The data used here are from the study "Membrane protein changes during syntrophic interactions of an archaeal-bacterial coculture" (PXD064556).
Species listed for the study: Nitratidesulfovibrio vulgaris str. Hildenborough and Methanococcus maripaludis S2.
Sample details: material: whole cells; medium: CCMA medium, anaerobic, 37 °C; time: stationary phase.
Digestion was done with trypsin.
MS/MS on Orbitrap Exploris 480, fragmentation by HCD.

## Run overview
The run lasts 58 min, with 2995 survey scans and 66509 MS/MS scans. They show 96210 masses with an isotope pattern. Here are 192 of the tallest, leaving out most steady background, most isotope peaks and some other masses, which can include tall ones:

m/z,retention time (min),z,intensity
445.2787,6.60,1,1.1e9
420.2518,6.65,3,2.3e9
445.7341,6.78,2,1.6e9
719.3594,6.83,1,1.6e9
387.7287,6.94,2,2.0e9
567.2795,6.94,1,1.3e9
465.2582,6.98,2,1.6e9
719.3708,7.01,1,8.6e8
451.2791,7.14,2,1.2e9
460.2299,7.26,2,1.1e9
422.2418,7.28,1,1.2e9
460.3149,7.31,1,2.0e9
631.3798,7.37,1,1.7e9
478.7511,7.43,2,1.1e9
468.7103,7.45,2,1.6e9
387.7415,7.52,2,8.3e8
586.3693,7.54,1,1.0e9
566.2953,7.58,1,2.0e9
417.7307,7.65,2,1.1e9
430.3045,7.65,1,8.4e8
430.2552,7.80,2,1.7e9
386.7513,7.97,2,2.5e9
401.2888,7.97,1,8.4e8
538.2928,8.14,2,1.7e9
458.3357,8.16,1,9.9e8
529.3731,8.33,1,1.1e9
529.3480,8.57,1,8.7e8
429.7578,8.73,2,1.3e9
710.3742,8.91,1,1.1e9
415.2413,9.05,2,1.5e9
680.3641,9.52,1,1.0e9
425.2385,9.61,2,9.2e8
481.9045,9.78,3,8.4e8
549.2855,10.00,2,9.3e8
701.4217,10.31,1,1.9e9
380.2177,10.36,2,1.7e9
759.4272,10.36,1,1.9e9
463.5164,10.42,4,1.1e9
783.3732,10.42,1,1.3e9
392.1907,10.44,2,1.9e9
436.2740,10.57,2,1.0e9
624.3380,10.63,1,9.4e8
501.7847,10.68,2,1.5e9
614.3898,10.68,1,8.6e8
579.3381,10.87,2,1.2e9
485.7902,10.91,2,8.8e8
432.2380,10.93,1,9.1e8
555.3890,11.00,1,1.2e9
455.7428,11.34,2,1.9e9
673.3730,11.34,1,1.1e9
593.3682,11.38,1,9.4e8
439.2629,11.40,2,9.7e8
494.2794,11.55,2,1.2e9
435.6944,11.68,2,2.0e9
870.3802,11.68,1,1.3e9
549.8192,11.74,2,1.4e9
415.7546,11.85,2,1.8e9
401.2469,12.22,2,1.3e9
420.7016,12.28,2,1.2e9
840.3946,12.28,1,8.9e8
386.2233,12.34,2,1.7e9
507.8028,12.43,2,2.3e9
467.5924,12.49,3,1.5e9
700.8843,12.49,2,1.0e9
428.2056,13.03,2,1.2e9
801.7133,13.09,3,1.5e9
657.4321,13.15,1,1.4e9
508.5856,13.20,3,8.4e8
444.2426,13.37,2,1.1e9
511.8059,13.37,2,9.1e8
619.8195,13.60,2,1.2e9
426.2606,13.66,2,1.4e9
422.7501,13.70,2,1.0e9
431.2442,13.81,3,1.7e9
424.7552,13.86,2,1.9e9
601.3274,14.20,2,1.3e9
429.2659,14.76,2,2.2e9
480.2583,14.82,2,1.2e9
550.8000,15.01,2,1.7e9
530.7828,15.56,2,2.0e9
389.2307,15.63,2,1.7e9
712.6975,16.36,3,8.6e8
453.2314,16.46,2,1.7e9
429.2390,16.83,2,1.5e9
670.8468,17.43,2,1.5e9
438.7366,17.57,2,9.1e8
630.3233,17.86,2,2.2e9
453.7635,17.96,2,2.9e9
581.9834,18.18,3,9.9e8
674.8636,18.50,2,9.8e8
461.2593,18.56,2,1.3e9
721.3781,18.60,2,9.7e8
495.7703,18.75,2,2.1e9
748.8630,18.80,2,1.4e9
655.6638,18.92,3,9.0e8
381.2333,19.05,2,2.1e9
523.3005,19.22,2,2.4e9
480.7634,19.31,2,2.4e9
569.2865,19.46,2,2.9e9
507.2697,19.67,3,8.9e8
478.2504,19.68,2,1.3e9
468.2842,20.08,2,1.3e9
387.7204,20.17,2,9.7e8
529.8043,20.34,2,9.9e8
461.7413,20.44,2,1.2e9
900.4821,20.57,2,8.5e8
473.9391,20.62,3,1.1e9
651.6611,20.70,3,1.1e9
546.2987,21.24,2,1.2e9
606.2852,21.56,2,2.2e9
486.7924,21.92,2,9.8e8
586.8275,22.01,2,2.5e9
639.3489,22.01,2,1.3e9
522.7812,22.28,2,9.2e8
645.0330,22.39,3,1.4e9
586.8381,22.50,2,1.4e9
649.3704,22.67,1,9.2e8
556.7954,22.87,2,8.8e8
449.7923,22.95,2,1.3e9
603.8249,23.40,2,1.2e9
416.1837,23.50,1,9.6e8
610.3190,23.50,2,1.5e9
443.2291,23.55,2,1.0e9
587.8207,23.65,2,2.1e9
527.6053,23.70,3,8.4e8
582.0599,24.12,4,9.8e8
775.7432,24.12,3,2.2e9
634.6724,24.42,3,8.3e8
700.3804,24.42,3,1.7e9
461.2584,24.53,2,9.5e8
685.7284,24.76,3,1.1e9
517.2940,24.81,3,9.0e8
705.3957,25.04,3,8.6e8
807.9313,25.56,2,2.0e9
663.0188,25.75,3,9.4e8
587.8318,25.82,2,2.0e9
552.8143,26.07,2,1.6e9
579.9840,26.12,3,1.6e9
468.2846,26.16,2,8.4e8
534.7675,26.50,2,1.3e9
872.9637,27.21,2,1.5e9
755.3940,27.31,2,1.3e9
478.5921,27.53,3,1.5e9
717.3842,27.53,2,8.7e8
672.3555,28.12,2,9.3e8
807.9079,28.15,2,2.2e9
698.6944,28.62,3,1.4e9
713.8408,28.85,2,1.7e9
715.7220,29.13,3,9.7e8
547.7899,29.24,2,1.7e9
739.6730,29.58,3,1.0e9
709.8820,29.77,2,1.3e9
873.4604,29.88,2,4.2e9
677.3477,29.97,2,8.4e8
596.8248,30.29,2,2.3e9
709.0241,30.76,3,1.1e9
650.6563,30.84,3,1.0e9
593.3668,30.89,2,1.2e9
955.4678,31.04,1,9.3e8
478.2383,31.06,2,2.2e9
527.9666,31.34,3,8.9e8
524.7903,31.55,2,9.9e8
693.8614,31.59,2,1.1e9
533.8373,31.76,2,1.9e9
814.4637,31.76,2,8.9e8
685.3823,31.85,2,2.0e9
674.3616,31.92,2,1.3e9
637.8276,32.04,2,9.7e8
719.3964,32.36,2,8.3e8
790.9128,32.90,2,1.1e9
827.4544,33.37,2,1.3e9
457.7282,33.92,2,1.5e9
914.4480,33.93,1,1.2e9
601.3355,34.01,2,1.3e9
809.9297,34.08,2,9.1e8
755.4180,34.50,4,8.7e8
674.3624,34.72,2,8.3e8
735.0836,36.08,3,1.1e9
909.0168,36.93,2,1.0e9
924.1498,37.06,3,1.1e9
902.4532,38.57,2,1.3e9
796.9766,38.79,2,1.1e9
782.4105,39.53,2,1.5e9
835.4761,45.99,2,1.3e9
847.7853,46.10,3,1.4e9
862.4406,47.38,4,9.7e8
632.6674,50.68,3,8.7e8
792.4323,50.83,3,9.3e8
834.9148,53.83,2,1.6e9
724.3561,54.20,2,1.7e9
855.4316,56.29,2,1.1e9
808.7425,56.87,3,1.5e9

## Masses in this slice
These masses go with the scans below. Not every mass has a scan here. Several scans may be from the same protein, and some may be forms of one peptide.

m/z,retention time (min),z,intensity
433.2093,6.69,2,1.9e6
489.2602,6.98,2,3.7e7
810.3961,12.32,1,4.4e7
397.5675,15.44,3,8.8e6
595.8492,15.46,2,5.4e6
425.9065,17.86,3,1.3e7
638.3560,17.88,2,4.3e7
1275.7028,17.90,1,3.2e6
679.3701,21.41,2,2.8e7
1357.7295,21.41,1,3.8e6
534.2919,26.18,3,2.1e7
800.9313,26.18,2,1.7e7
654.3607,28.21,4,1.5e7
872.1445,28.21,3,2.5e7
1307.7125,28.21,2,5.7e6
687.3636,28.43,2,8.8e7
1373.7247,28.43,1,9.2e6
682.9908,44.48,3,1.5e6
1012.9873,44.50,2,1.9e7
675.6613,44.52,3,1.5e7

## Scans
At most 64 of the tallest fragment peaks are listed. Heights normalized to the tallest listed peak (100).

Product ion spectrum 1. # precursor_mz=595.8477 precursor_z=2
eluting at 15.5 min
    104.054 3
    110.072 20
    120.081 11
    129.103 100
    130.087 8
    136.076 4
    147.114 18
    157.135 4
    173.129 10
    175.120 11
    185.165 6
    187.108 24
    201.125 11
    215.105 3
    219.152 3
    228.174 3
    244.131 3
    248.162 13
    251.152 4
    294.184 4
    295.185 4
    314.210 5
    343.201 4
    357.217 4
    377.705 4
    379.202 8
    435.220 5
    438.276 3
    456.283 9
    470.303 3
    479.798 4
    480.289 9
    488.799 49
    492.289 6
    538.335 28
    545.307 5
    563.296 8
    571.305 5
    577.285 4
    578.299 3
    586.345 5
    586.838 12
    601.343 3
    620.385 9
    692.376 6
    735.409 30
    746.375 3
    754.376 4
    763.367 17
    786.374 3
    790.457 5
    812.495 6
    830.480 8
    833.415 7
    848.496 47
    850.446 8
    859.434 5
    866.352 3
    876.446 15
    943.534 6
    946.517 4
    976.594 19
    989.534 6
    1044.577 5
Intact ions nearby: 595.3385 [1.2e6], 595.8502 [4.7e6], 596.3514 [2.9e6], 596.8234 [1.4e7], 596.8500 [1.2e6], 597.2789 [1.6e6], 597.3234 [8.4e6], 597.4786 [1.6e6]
What it could be:
1. DVKIDKIMTK (confident)
Source protein: CBS domain-containing protein (MMP1016, Q6LYH5, Methanococcus maripaludis)
Peak labels: 147.114 y1, 248.162 y2, 379.202 y3, 492.289 y4, 620.385 y5, 735.409 y6, 848.496 y7, 976.594 y8, 488.799 y8^2, 538.335 y9^2, 215.105 b2, 343.201 b3, 456.283 b4, 571.305 b5, 812.495 b7, 943.534 b8, 1044.577 b9, 129.103 y1-H2O, 130.087 y1-NH3, 830.480 y7-H2O, 479.798 y8-H2O^2, 480.289 y8-NH3^2, 438.276 b4-H2O, 187.108 a2, 586.838 p-H2O^2, 244.131 internal-DK, 357.217 internal-KID, 470.303 internal-IDKI, 104.054 imm(M)
Probably co-isolated: SLILSDEEKR, charge 2, m/z 595.33; its peaks: 175.120 y1, 201.125 b2, 314.210 b3, 763.367 y6, 876.446 y7, 989.534 y8

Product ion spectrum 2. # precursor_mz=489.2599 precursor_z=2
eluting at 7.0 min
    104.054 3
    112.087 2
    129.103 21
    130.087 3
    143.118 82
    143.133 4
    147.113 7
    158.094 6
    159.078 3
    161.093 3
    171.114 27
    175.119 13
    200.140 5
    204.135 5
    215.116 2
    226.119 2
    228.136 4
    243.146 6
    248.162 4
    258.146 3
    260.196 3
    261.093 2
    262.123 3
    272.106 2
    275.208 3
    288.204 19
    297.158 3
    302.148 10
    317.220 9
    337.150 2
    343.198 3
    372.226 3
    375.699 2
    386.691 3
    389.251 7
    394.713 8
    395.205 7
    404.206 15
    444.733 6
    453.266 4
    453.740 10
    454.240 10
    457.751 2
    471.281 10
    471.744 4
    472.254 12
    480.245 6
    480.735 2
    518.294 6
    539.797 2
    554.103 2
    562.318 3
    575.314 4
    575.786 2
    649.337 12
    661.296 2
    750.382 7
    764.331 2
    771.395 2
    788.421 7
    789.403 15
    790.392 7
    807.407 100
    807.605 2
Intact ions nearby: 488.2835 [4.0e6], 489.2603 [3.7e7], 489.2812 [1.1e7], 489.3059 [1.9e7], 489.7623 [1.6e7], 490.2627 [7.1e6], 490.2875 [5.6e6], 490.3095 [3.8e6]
What it could be:
1. AVGTMENKK (confident)
Source protein: CBS domain-containing protein (MMP1016, Q6LYH5, Methanococcus maripaludis)
Peak labels: 147.113 y1, 275.208 y2, 389.251 y3, 518.294 y4, 649.337 y5, 750.382 y6, 375.699 y6^2, 807.407 y7, 404.206 y7^2, 453.740 y8^2, 171.114 b2, 228.136 b3, 129.103 y1-H2O, 130.087 y1-NH3, 372.226 y3-NH3, 789.403 y7-H2O, 395.205 y7-H2O^2, 444.733 y8-H2O^2, 143.118 a2, 200.140 a3, 159.078 internal-GT, 243.146 internal-NK, 258.146 internal-VGT, 261.093 internal-ME, 104.054 imm(M), 454.240 y8^2 isotope

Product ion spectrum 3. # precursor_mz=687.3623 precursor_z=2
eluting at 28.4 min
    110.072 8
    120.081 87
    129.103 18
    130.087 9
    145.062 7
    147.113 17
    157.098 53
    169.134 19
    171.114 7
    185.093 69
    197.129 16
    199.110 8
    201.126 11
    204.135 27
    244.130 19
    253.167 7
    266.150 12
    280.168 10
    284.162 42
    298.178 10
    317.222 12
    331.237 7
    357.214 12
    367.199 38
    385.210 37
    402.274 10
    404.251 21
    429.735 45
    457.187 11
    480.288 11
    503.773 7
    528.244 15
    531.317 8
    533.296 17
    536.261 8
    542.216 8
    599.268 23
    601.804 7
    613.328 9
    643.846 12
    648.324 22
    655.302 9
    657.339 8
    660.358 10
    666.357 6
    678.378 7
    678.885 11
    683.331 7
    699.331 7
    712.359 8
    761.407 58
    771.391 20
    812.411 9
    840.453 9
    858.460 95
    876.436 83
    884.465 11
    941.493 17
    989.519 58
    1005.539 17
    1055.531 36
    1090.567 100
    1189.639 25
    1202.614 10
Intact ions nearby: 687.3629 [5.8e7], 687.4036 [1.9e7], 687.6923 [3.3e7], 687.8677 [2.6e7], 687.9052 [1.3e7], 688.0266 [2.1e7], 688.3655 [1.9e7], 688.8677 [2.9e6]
What it could be:
1. SPVTIDIDESIGK (confident)
Source protein: CBS domain-containing protein (MMP1016, Q6LYH5, Methanococcus maripaludis)
Peak labels: 147.113 y1, 204.135 y2, 317.222 y3, 404.251 y4, 533.296 y5, 648.324 y6, 761.407 y7, 876.436 y8, 989.519 y9, 1090.567 y10, 1189.639 y11, 643.846 y12^2, 185.093 b2, 284.162 b3, 385.210 b4, 613.328 b6, 129.103 y1-H2O, 130.087 y1-NH3, 266.150 b3-H2O, 367.199 b4-H2O, 480.288 b5-H2O, 157.098 a2, 169.134 internal-PV-CO, 171.114 internal-IG, 197.129 internal-PV, 201.126 internal-VT, 280.168 internal-PVT-H2O, 298.178 internal-PVT
Probably co-isolated: SGVLYHNLGNFPTEEAAIK, charge 3, m/z 687.36; its peaks: 145.062 b2, 244.130 b3, 331.237 y3, 357.214 b4, 402.274 y4, 531.317 y5, 657.339 b6, 660.358 y6, 858.460 y8, 884.465 b8, 941.493 b9, 1055.531 b10

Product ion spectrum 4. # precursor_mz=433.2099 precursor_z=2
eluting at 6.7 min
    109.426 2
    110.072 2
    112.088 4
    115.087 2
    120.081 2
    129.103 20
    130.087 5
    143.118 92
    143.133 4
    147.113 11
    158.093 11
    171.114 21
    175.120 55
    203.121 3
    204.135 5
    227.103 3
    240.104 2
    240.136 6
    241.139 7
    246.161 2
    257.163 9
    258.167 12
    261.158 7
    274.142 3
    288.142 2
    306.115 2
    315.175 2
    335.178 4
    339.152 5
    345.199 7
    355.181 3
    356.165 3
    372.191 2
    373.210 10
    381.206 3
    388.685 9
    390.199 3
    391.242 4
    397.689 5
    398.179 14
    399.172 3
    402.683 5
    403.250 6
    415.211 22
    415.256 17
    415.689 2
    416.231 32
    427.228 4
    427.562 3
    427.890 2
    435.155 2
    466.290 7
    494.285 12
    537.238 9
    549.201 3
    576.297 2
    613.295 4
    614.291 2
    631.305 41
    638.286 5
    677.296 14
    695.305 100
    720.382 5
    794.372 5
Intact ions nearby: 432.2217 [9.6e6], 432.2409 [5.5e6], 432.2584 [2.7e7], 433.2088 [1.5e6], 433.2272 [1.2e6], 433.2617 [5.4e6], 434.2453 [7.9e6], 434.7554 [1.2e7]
Against scan 2, this peptide measures about 112.10 Da lighter. Recurring here: that scan's b2 and y1. Moved by the same mass, divided by the ion's charge: that scan's y5 to 537.238 (y4 here), y6 to 638.286 (y5 here), y7 to 695.305 (y6 here), y8^2 to 397.689 (y7^2 here).
What it could be:
1. AVGTM(ox)ENK (confident)
Source protein: CBS domain-containing protein (MMP1016, Q6LYH5, Methanococcus maripaludis)
Peak labels: 147.113 y1, 261.158 y2, 390.199 y3, 537.238 y4, 638.286 y5, 695.305 y6, 794.372 y7, 397.689 y7^2, 171.114 b2, 129.103 y1-H2O, 130.087 y1-NH3, 372.191 y3-H2O, 631.305 y6-CH4SO, 677.296 y6-H2O, 339.152 y6-H2O^2, 388.685 y7-H2O^2, 143.118 a2, 306.115 internal-GTM(ox), 435.155 internal-GTM(ox)E

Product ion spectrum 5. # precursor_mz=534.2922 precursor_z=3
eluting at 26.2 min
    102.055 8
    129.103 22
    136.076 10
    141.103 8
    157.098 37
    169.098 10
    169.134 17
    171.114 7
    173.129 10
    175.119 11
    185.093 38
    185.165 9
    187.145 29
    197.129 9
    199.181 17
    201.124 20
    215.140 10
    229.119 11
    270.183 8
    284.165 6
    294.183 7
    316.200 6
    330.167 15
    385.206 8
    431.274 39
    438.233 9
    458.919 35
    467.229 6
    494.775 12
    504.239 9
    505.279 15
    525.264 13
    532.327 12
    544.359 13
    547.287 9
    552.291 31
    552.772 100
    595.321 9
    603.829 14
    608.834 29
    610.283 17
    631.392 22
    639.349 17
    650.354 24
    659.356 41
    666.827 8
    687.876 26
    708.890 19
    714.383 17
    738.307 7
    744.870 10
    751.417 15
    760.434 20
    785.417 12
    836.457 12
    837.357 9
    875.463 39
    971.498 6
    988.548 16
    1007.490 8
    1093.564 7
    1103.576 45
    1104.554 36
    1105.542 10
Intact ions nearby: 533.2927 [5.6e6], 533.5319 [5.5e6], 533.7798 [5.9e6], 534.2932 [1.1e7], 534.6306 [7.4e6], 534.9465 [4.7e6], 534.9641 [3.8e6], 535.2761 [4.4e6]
Compared with scan 3, the neutral mass is about 227.14 Da heavier. Shared peaks include scan 3's b2, b3 and b4. Moved by the same mass: that scan's y2 to 431.274 (y4 here), y3 to 544.359 (y5 here), y4 to 631.392 (y6 here), y5 to 760.434 (y7 here), y6 to 875.463 (y8 here).
What it could be:
1. SPVTIDIDESIGKAR (confident)
Source protein: CBS domain-containing protein (MMP1016, Q6LYH5, Methanococcus maripaludis)
Peak labels: 175.119 y1, 431.274 y4, 544.359 y5, 631.392 y6, 316.200 y6^2, 760.434 y7, 875.463 y8, 438.233 y8^2, 988.548 y9, 494.775 y9^2, 1103.576 y10, 552.291 y10^2, 608.834 y11^2, 659.356 y12^2, 708.890 y13^2, 505.279 y14^3, 185.093 b2, 284.165 b3, 385.206 b4, 650.354 y12-H2O^2, 157.098 a2, 169.134 internal-PV-CO, 171.114 internal-IG, 173.129 internal-VT-CO, 187.145 internal-TI-CO, 197.129 internal-PV, 201.124 internal-VT, 215.140 internal-TI, 229.119 internal-ID, 330.167 internal-TID, 102.055 imm(E)

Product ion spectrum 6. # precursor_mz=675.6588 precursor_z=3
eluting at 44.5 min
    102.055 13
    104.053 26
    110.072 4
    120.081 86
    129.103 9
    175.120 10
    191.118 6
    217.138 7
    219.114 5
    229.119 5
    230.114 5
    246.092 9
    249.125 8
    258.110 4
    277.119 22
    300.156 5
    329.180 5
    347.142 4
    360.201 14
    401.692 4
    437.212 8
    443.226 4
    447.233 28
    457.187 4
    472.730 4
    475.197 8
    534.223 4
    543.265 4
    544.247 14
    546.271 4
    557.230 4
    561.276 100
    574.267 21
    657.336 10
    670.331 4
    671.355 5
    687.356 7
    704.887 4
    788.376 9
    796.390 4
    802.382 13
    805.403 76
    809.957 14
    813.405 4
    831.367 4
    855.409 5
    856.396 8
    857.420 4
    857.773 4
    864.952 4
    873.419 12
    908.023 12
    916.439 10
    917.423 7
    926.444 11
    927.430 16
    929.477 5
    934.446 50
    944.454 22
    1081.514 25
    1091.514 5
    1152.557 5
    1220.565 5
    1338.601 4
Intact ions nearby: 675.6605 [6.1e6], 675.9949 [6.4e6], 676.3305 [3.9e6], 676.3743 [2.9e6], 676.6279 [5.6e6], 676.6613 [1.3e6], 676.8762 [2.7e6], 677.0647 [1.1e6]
What it could be:
1. MNTQVIDAAFEMINSGQR (tentative)
2. MNTQVLDAAFEMINSGQR (tentative)
Source protein: CBS domain-containing protein (MMP1016, Q6LYH5, Methanococcus maripaludis)
Peak labels (first sequence): 175.120 y1, 360.201 y3, 447.233 y4, 561.276 y5, 805.403 y7, 934.446 y8, 1081.514 y9, 1152.557 y10, 246.092 b2, 347.142 b3, 475.197 b4, 574.267 b5, 687.356 b6, 802.382 b7, 873.419 b8, 944.454 b9, 1091.514 b10, 1220.565 b11, 543.265 y5-H2O, 544.247 y5-NH3, 657.336 y6-NH3, 788.376 y7-NH3, 916.439 y8-H2O, 917.423 y8-NH3, 457.187 b4-H2O, 670.331 b6-NH3, 855.409 b8-H2O, 856.396 b8-NH3, 926.444 b9-H2O, 927.430 b9-NH3, 546.271 a5, 191.118 internal-AF-CO, 219.114 internal-AF, 229.119 internal-ID, 230.114 internal-TQ, 249.125 internal-FE-CO, 258.110 internal-DAA, 277.119 internal-FE, 300.156 internal-IDA, 329.180 internal-TQV, 443.226 internal-NTQV, 102.055 imm(E), 104.053 imm(M), 120.081 imm(F)

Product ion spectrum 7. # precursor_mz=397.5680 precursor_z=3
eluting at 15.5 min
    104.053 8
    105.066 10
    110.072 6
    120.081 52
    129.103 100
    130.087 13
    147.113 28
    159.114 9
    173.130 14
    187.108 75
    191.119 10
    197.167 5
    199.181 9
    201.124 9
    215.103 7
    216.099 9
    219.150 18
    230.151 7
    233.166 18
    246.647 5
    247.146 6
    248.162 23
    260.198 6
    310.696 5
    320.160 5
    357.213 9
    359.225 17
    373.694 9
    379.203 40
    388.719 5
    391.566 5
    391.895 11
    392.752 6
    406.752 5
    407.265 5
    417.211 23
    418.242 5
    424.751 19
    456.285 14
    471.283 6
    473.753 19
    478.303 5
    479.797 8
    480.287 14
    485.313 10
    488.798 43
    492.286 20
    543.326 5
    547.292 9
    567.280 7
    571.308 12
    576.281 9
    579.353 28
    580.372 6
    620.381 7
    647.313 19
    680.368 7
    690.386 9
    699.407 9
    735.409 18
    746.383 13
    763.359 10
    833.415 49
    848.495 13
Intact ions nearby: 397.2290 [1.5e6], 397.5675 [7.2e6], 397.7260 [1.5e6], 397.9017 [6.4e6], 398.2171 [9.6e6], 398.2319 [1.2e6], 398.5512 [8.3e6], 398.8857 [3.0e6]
Same neutral mass as scan 1, at another charge and at about the same time. Shared peaks include scan 1's y1, y2, y3, y4, y5, y6, y7 and y8^2.
What it could be:
1. DVKIDKIMTK (confident)
Source protein: CBS domain-containing protein (MMP1016, Q6LYH5, Methanococcus maripaludis)
Peak labels: 147.113 y1, 248.162 y2, 379.203 y3, 492.286 y4, 246.647 y4^2, 620.381 y5, 310.696 y5^2, 735.409 y6, 848.495 y7, 424.751 y7^2, 488.798 y8^2, 359.225 y9^3, 215.103 b2, 456.285 b4, 571.308 b5, 699.407 b6, 406.752 b7^2, 129.103 y1-H2O, 130.087 y1-NH3, 230.151 y2-H2O, 479.797 y8-H2O^2, 480.287 y8-NH3^2, 187.108 a2, 391.566 p-H2O^3, 391.895 p-NH3^3, 357.213 internal-KID, 485.313 internal-KIDK, 104.053 imm(M)

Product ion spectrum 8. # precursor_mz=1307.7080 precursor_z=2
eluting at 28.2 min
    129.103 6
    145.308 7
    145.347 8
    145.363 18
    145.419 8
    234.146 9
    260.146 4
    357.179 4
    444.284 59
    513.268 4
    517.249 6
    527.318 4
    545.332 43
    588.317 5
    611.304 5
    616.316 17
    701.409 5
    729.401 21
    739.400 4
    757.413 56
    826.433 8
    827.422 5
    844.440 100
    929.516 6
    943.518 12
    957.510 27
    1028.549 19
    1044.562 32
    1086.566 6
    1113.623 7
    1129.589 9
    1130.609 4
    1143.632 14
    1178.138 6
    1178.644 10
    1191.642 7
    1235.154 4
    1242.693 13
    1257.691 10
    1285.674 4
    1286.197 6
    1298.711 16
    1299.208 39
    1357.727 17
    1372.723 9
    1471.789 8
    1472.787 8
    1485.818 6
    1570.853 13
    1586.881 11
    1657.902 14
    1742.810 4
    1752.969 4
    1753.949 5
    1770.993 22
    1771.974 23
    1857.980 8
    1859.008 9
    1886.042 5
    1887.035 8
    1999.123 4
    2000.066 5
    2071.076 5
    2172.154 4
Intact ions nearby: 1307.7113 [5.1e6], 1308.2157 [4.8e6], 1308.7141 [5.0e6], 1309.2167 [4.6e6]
What it could be:
1. MKEQVIDIATKDVVTVSPDTPISK (confident)
Source protein: CBS domain-containing protein (MMP1016, Q6LYH5, Methanococcus maripaludis)
Peak labels: 234.146 y2, 444.284 y4, 545.332 y5, 757.413 y7, 844.440 y8, 943.518 y9, 1044.562 y10, 1143.632 y11, 1242.693 y12, 1357.727 y13, 1485.818 y14, 1586.881 y15, 1657.902 y16, 1886.042 y18, 1999.123 y19, 1113.623 y21^2, 1178.138 y22^2, 260.146 b2, 517.249 b4, 616.316 b5, 729.401 b6, 957.510 b8, 1028.549 b9, 1129.589 b10, 1257.691 b11, 1372.723 b12, 1471.789 b13, 1570.853 b14, 1770.993 b16, 1857.980 b17, 929.516 b17^2, 129.103 y1-H2O, 527.318 y5-H2O, 739.400 y7-H2O, 826.433 y8-H2O, 827.422 y8-NH3, 1752.969 b16-H2O, 1753.949 b16-NH3, 588.317 a5, 701.409 a6, 1298.711 p-H2O^2, 1299.208 p-NH3^2, 357.179 internal-EQV, 611.304 internal-PDTPIS, 1178.644 y22^2 isotope, 1472.787 b13 isotope, 1887.035 y18 isotope

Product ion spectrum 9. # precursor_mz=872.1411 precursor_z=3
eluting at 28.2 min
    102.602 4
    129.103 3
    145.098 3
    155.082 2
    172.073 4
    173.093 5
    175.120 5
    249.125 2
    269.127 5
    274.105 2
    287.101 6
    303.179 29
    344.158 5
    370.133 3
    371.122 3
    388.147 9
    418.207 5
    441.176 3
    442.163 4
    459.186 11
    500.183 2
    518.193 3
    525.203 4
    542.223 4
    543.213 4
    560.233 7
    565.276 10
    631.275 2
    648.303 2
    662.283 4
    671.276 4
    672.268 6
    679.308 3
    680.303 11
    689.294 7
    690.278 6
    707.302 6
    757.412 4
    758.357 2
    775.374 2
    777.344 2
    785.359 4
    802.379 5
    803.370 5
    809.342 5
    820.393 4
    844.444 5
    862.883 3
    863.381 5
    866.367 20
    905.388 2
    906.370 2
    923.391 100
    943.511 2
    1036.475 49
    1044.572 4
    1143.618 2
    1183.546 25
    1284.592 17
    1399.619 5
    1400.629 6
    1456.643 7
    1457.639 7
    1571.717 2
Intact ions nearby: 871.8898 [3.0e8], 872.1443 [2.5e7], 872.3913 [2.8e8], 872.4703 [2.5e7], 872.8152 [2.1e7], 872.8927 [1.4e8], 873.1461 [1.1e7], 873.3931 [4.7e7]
The same neutral mass as scan 8, at another charge and at about the same time. Shared peaks include scan 8's y7, y8, y9, y10 and y11.
What it could be:
1. MKEQVIDIATKDVVTVSPDTPISK (tentative)
Source protein: CBS domain-containing protein (MMP1016, Q6LYH5, Methanococcus maripaludis), if the peptide is right
Peak labels: 757.412 y7, 844.444 y8, 943.511 y9, 1044.572 y10, 1143.618 y11, 129.103 y1-H2O
Probably co-isolated: ATNGDTFLGGEDFDQR, charge 2, m/z 871.89; its peaks: 173.093 b2, 175.120 y1, 303.179 y2, 344.158 b4, 418.207 y3, 459.186 b5, 560.233 b6, 565.276 y4, 680.303 y5, 707.302 b7, 809.342 y6, 866.367 y7, 923.391 y8, 1036.475 y9, 1183.546 y10, 1284.592 y11, 1399.619 y12, 1456.643 y13

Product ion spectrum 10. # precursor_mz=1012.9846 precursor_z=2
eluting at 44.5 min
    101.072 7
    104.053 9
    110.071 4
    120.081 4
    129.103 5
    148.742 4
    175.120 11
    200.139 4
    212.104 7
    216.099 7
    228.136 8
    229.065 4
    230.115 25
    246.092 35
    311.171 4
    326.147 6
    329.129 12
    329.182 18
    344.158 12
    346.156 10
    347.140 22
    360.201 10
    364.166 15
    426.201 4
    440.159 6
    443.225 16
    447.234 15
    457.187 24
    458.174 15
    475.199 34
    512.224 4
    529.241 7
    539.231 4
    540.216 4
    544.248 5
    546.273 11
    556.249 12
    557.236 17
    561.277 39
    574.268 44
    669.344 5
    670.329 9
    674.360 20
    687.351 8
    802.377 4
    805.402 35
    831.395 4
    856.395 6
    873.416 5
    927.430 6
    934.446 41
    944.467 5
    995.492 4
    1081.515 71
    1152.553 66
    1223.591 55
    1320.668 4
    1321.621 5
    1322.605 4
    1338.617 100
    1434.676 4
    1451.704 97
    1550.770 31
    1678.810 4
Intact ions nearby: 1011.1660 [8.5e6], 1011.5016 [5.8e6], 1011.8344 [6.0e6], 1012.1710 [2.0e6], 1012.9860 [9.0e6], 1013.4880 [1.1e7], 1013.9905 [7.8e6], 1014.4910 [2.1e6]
What it could be:
1. MNTQVIDAAFEMINSGQR (tentative)
2. MNTQVLDAAFEMINSGQR (tentative)
Source protein: CBS domain-containing protein (MMP1016, Q6LYH5, Methanococcus maripaludis)
Peak labels (first sequence): 175.120 y1, 360.201 y3, 447.234 y4, 561.277 y5, 674.360 y6, 805.402 y7, 934.446 y8, 1081.515 y9, 1152.553 y10, 1223.591 y11, 1338.617 y12, 1451.704 y13, 1550.770 y14, 246.092 b2, 347.140 b3, 475.199 b4, 574.268 b5, 687.351 b6, 802.377 b7, 873.416 b8, 544.248 y5-NH3, 1434.676 y13-NH3, 229.065 b2-NH3, 329.129 b3-H2O, 457.187 b4-H2O, 458.174 b4-NH3, 557.236 b5-NH3, 669.344 b6-H2O, 670.329 b6-NH3, 856.395 b8-NH3, 927.430 b9-NH3, 546.273 a5, 200.139 internal-QV-CO, 212.104 internal-TQ-H2O, 216.099 internal-NT, 228.136 internal-QV, 230.115 internal-TQ, 311.171 internal-TQV-H2O, 326.147 internal-NTQ-H2O, 329.182 internal-TQV, 344.158 internal-NTQ, 443.225 internal-NTQV, 101.072 imm(Q), 104.053 imm(M), 120.081 imm(F)

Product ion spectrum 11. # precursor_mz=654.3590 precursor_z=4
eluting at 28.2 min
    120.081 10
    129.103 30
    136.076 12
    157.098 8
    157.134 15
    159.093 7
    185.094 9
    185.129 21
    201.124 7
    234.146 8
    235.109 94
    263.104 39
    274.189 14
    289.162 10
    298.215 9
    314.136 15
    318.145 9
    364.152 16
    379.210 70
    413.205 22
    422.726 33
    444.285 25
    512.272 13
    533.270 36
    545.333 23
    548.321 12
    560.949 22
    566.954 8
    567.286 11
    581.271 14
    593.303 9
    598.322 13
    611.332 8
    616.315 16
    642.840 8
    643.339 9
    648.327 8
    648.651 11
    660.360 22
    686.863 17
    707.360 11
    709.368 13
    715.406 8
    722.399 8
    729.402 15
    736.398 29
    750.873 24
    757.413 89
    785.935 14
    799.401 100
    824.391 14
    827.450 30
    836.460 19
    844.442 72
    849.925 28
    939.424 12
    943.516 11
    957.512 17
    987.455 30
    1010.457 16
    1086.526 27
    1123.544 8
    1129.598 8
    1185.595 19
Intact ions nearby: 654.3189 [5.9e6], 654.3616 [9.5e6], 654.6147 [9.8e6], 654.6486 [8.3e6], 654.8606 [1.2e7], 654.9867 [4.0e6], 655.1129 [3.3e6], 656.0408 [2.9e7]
The same neutral mass as scan 8, at another charge and at about the same time. The peaks in common include scan 8's b8, b10, y2, y4, y5, y7, y8 and y9.
What it could be:
1. MKEQVIDIATKDVVTVSPDTPISK (confident)
Source protein: CBS domain-containing protein (MMP1016, Q6LYH5, Methanococcus maripaludis)
Peak labels: 234.146 y2, 444.285 y4, 545.333 y5, 660.360 y6, 757.413 y7, 379.210 y7^2, 844.442 y8, 422.726 y8^2, 943.516 y9, 616.315 b5, 729.402 b6, 957.512 b8, 1129.598 b10, 686.863 b12^2, 736.398 b13^2, 785.935 b14^2, 836.460 b15^2, 129.103 y1-H2O, 643.339 y6-NH3, 827.450 b15-H2O^2, 314.136 internal-PDT
Probably co-isolated: DFTPSEVVVYDKYENR, charge 3, m/z 654.32; its peaks: 263.104 b2, 289.162 y2, 364.152 b3, 581.271 y4, 709.368 y5, 824.391 y6, 987.455 y7, 1086.526 y8, 1185.595 y9

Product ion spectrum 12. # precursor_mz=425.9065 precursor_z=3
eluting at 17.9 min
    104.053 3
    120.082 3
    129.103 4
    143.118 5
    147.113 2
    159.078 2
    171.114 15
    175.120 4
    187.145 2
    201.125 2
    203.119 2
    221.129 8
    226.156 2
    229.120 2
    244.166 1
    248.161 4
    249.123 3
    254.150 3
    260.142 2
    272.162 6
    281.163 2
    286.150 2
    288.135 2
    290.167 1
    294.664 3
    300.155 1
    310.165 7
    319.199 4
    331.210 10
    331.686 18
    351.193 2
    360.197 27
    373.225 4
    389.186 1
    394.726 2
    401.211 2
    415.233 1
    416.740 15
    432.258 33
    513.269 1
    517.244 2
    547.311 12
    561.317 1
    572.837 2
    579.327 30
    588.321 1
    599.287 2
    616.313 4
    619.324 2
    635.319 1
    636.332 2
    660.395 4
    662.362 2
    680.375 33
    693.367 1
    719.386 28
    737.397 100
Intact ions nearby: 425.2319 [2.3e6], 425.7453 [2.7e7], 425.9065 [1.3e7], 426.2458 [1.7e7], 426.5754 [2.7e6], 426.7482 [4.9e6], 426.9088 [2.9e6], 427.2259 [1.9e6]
Relative to scan 8, the neutral mass is about 1338.70 Da lighter. Recurring here: scan 8's b2, b4 and b5. Moved by the same mass: scan 8's y14 to 147.113 (y1 here), y16 to 319.199 (y3 here).
What it could be:
1. MKEQVIDIATK (fairly confident)
Source protein: CBS domain-containing protein (MMP1016, Q6LYH5, Methanococcus maripaludis)
Peak labels: 147.113 y1, 248.161 y2, 319.199 y3, 547.311 y5, 660.395 y6, 572.837 y10^2, 260.142 b2, 389.186 b3, 517.244 b4, 616.313 b5, 129.103 y1-H2O, 599.287 b5-NH3, 588.321 a5, 104.053 imm(M)
Probably co-isolated: IGTFTGVR, charge 2, m/z 425.75; its peaks: 171.114 b2, 175.120 y1, 272.162 b3, 331.210 y3, 432.258 y4, 579.327 y5, 680.375 y6, 737.397 y7

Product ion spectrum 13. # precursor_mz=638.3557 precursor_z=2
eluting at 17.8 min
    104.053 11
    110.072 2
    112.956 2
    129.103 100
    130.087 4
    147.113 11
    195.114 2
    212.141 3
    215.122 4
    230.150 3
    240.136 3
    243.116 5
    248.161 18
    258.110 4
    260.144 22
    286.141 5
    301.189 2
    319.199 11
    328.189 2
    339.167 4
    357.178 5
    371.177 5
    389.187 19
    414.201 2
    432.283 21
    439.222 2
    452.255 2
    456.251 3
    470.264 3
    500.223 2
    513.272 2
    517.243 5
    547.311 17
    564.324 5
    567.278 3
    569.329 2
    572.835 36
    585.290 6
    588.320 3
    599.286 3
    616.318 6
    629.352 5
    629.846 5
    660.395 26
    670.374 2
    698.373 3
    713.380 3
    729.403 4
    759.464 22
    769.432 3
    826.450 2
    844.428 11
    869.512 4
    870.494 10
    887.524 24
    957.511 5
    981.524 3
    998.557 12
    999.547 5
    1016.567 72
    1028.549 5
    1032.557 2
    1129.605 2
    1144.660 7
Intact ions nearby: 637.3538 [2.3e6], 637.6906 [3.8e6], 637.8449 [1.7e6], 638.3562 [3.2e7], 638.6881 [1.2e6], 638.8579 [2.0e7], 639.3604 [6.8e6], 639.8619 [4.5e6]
The same neutral mass as scan 12, in a different charge state and at about the same time. The peaks in common include scan 12's b4, b5, y1, y2, y3, y5, y6 and y10^2.
What it could be:
1. MKEQVIDIATK (confident)
Source protein: CBS domain-containing protein (MMP1016, Q6LYH5, Methanococcus maripaludis)
Peak labels: 147.113 y1, 248.161 y2, 319.199 y3, 432.283 y4, 547.311 y5, 660.395 y6, 759.464 y7, 887.524 y8, 1016.567 y9, 1144.660 y10, 572.835 y10^2, 260.144 b2, 389.187 b3, 517.243 b4, 616.318 b5, 729.403 b6, 844.428 b7, 957.511 b8, 1028.549 b9, 1129.605 b10, 129.103 y1-H2O, 130.087 y1-NH3, 230.150 y2-H2O, 301.189 y3-H2O, 869.512 y8-H2O, 870.494 y8-NH3, 998.557 y9-H2O, 999.547 y9-NH3, 564.324 y10-NH3^2, 243.116 b2-NH3, 371.177 b3-H2O, 500.223 b4-NH3, 599.286 b5-NH3, 414.201 b7-NH3^2, 588.320 a5, 629.352 p-H2O^2, 629.846 p-NH3^2, 258.110 internal-EQ, 328.189 internal-VID, 339.167 internal-EQV-H2O, 357.178 internal-EQV, 456.251 internal-QVID, 470.264 internal-EQVI, 104.053 imm(M)

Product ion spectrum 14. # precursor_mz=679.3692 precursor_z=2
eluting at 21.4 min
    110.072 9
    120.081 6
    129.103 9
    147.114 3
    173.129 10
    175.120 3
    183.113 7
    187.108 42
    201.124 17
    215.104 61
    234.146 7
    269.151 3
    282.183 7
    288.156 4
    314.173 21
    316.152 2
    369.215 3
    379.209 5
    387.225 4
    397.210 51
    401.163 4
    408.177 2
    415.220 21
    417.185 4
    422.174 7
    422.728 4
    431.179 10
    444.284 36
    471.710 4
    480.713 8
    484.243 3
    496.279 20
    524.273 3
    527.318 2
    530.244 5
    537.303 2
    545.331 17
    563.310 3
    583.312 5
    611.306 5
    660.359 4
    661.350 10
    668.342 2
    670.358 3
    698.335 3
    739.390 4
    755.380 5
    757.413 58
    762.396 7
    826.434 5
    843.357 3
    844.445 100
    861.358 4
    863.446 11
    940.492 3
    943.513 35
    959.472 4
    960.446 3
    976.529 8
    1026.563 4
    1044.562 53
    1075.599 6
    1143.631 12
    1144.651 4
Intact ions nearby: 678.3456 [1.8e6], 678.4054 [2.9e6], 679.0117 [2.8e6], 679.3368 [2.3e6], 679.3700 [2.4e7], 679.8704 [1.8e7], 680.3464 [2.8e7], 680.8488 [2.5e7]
Relative to scan 8, this peptide measures about 1256.68 Da lighter. Shared peaks include scan 8's y2, y4, y5, y7, y8, y9, y10 and y11. Moved by the same mass: scan 8's b14 to 314.173 (b3 here).
What it could be:
1. DVVTVSPDTPISK (confident)
Source protein: CBS domain-containing protein (MMP1016, Q6LYH5, Methanococcus maripaludis)
Peak labels: 147.114 y1, 234.146 y2, 444.284 y4, 545.331 y5, 660.359 y6, 757.413 y7, 379.209 y7^2, 844.445 y8, 422.728 y8^2, 943.513 y9, 1044.562 y10, 1143.631 y11, 215.104 b2, 314.173 b3, 415.220 b4, 129.103 y1-H2O, 527.318 y5-H2O, 826.434 y8-H2O, 563.310 y11-H2O^2, 397.210 b4-H2O, 496.279 b5-H2O, 583.312 b6-H2O, 187.108 a2, 387.225 a4, 670.358 p-H2O^2, 173.129 internal-VT-CO, 183.113 internal-VT-H2O, 201.124 internal-VT, 288.156 internal-TVS, 524.273 internal-PDTPI, 611.306 internal-PDTPIS

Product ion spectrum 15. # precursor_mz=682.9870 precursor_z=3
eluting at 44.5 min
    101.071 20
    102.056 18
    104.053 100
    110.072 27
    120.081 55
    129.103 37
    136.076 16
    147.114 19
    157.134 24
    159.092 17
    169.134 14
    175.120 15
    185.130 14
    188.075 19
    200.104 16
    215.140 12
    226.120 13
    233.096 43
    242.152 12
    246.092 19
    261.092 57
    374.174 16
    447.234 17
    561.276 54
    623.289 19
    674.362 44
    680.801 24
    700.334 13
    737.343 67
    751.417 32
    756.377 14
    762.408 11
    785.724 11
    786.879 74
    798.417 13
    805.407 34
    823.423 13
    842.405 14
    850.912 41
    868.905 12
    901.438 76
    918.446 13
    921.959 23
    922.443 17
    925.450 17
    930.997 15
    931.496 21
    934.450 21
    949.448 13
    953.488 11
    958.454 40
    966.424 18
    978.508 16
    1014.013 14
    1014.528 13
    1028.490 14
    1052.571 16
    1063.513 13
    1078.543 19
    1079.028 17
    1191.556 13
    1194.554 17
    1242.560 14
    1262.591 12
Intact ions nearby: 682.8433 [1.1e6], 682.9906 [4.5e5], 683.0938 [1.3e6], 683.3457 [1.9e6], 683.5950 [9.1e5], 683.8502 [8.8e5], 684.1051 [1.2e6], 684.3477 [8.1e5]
What it could be:
1. MNTQVIDAAFEMINSGQR with a sodium ion in place of a proton (+21.982 Da) (unlocalised) (leaning)
2. MNTQVLDAAFEMINSGQR plus a sodium ion in place of a proton (+21.982 Da), site not determined (doubtful)
Source protein: CBS domain-containing protein (MMP1016, Q6LYH5, Methanococcus maripaludis)
Peak labels (first sequence): 175.120 y1, 447.234 y4, 561.276 y5, 674.362 y6, 805.407 y7, 934.450 y8, 680.801 y12^2, 737.343 y13^2, 786.879 y14^2, 850.912 y15^2, 901.438 y16^2, 958.454 y17^2, 246.092 b2, 966.424 b9, 1242.560 b11, 1063.513 y9-H2O, 842.405 y15-NH3^2, 949.448 y17-H2O^2, 233.096 internal-EM-CO, 261.092 internal-EM, 374.174 internal-EMI, 101.071 imm(Q), 102.056 imm(E), 104.053 imm(M), 120.081 imm(F)

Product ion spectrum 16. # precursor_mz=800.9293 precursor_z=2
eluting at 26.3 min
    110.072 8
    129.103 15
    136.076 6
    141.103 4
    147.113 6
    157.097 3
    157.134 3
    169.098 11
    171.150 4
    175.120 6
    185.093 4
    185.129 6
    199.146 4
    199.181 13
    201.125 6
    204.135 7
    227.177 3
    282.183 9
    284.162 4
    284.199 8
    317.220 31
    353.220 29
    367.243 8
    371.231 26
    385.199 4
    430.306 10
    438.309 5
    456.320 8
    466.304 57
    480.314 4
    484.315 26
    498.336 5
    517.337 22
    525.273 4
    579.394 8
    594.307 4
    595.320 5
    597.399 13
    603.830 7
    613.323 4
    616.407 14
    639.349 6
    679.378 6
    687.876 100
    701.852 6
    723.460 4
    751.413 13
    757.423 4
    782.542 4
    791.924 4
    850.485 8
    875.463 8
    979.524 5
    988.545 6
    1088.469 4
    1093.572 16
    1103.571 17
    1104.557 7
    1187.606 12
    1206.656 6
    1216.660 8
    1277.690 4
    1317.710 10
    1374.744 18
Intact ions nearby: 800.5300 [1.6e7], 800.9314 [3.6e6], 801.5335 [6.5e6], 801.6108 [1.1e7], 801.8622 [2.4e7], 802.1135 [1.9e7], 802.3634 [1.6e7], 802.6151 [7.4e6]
Same neutral mass as scan 5, in a different charge state and at about the same time. Recurring here: scan 5's b2, b3, y1, y8, y9 and y10.
What it could be:
1. SPVTIDIDESIGKAR (fairly confident)
Source protein: CBS domain-containing protein (MMP1016, Q6LYH5, Methanococcus maripaludis)
Peak labels: 175.120 y1, 875.463 y8, 988.545 y9, 1103.571 y10, 1216.660 y11, 1317.710 y12, 757.423 y14^2, 185.093 b2, 284.162 b3, 613.323 b6, 157.097 a2, 791.924 p-H2O^2

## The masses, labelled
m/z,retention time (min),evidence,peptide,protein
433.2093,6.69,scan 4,AVGTM(ox)ENK,CBS domain-containing protein (Q6LYH5)
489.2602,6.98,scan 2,AVGTMENKK,CBS domain-containing protein (Q6LYH5)
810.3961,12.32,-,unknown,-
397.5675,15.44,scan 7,DVKIDKIMTK,CBS domain-containing protein (Q6LYH5)
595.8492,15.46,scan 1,DVKIDKIMTK,CBS domain-containing protein (Q6LYH5)
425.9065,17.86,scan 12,MKEQVIDIATK,CBS domain-containing protein (Q6LYH5)
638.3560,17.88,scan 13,MKEQVIDIATK,CBS domain-containing protein (Q6LYH5)
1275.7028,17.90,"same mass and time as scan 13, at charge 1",MKEQVIDIATK,CBS domain-containing protein (Q6LYH5)
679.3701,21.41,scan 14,DVVTVSPDTPISK,CBS domain-containing protein (Q6LYH5)
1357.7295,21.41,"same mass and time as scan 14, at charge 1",DVVTVSPDTPISK,CBS domain-containing protein (Q6LYH5)
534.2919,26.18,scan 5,SPVTIDIDESIGKAR,CBS domain-containing protein (Q6LYH5)
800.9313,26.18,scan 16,SPVTIDIDESIGKAR,CBS domain-containing protein (Q6LYH5)
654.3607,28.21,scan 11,MKEQVIDIATKDVVTVSPDTPISK,CBS domain-containing protein (Q6LYH5)
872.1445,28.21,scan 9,MKEQVIDIATKDVVTVSPDTPISK (uncertain),"CBS domain-containing protein (Q6LYH5), if the peptide is right"
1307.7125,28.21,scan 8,MKEQVIDIATKDVVTVSPDTPISK,CBS domain-containing protein (Q6LYH5)
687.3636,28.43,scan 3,SPVTIDIDESIGK,CBS domain-containing protein (Q6LYH5)
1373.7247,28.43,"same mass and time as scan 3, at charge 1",SPVTIDIDESIGK,CBS domain-containing protein (Q6LYH5)
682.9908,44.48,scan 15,MNTQVIDAAFEMINSGQR with a sodium ion in place of a proton (+21.982 Da); the site is not settled (I or L uncertain),CBS domain-containing protein (Q6LYH5)
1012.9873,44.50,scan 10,MNTQVIDAAFEMINSGQR (I or L uncertain),CBS domain-containing protein (Q6LYH5)
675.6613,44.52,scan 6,MNTQVIDAAFEMINSGQR (I or L uncertain),CBS domain-containing protein (Q6LYH5)

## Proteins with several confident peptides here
- Scans 1, 2, 3, 4, 5, 6, 7, 8, 10, 11, 12, 13, 14, 15 and 16: 9 peptides of CBS domain-containing protein (MMP1016, Q6LYH5, Methanococcus maripaludis). These scans cover residues 1-33, 75-92 and 124-148 of its 413 residues. Scan 9 may belong here too.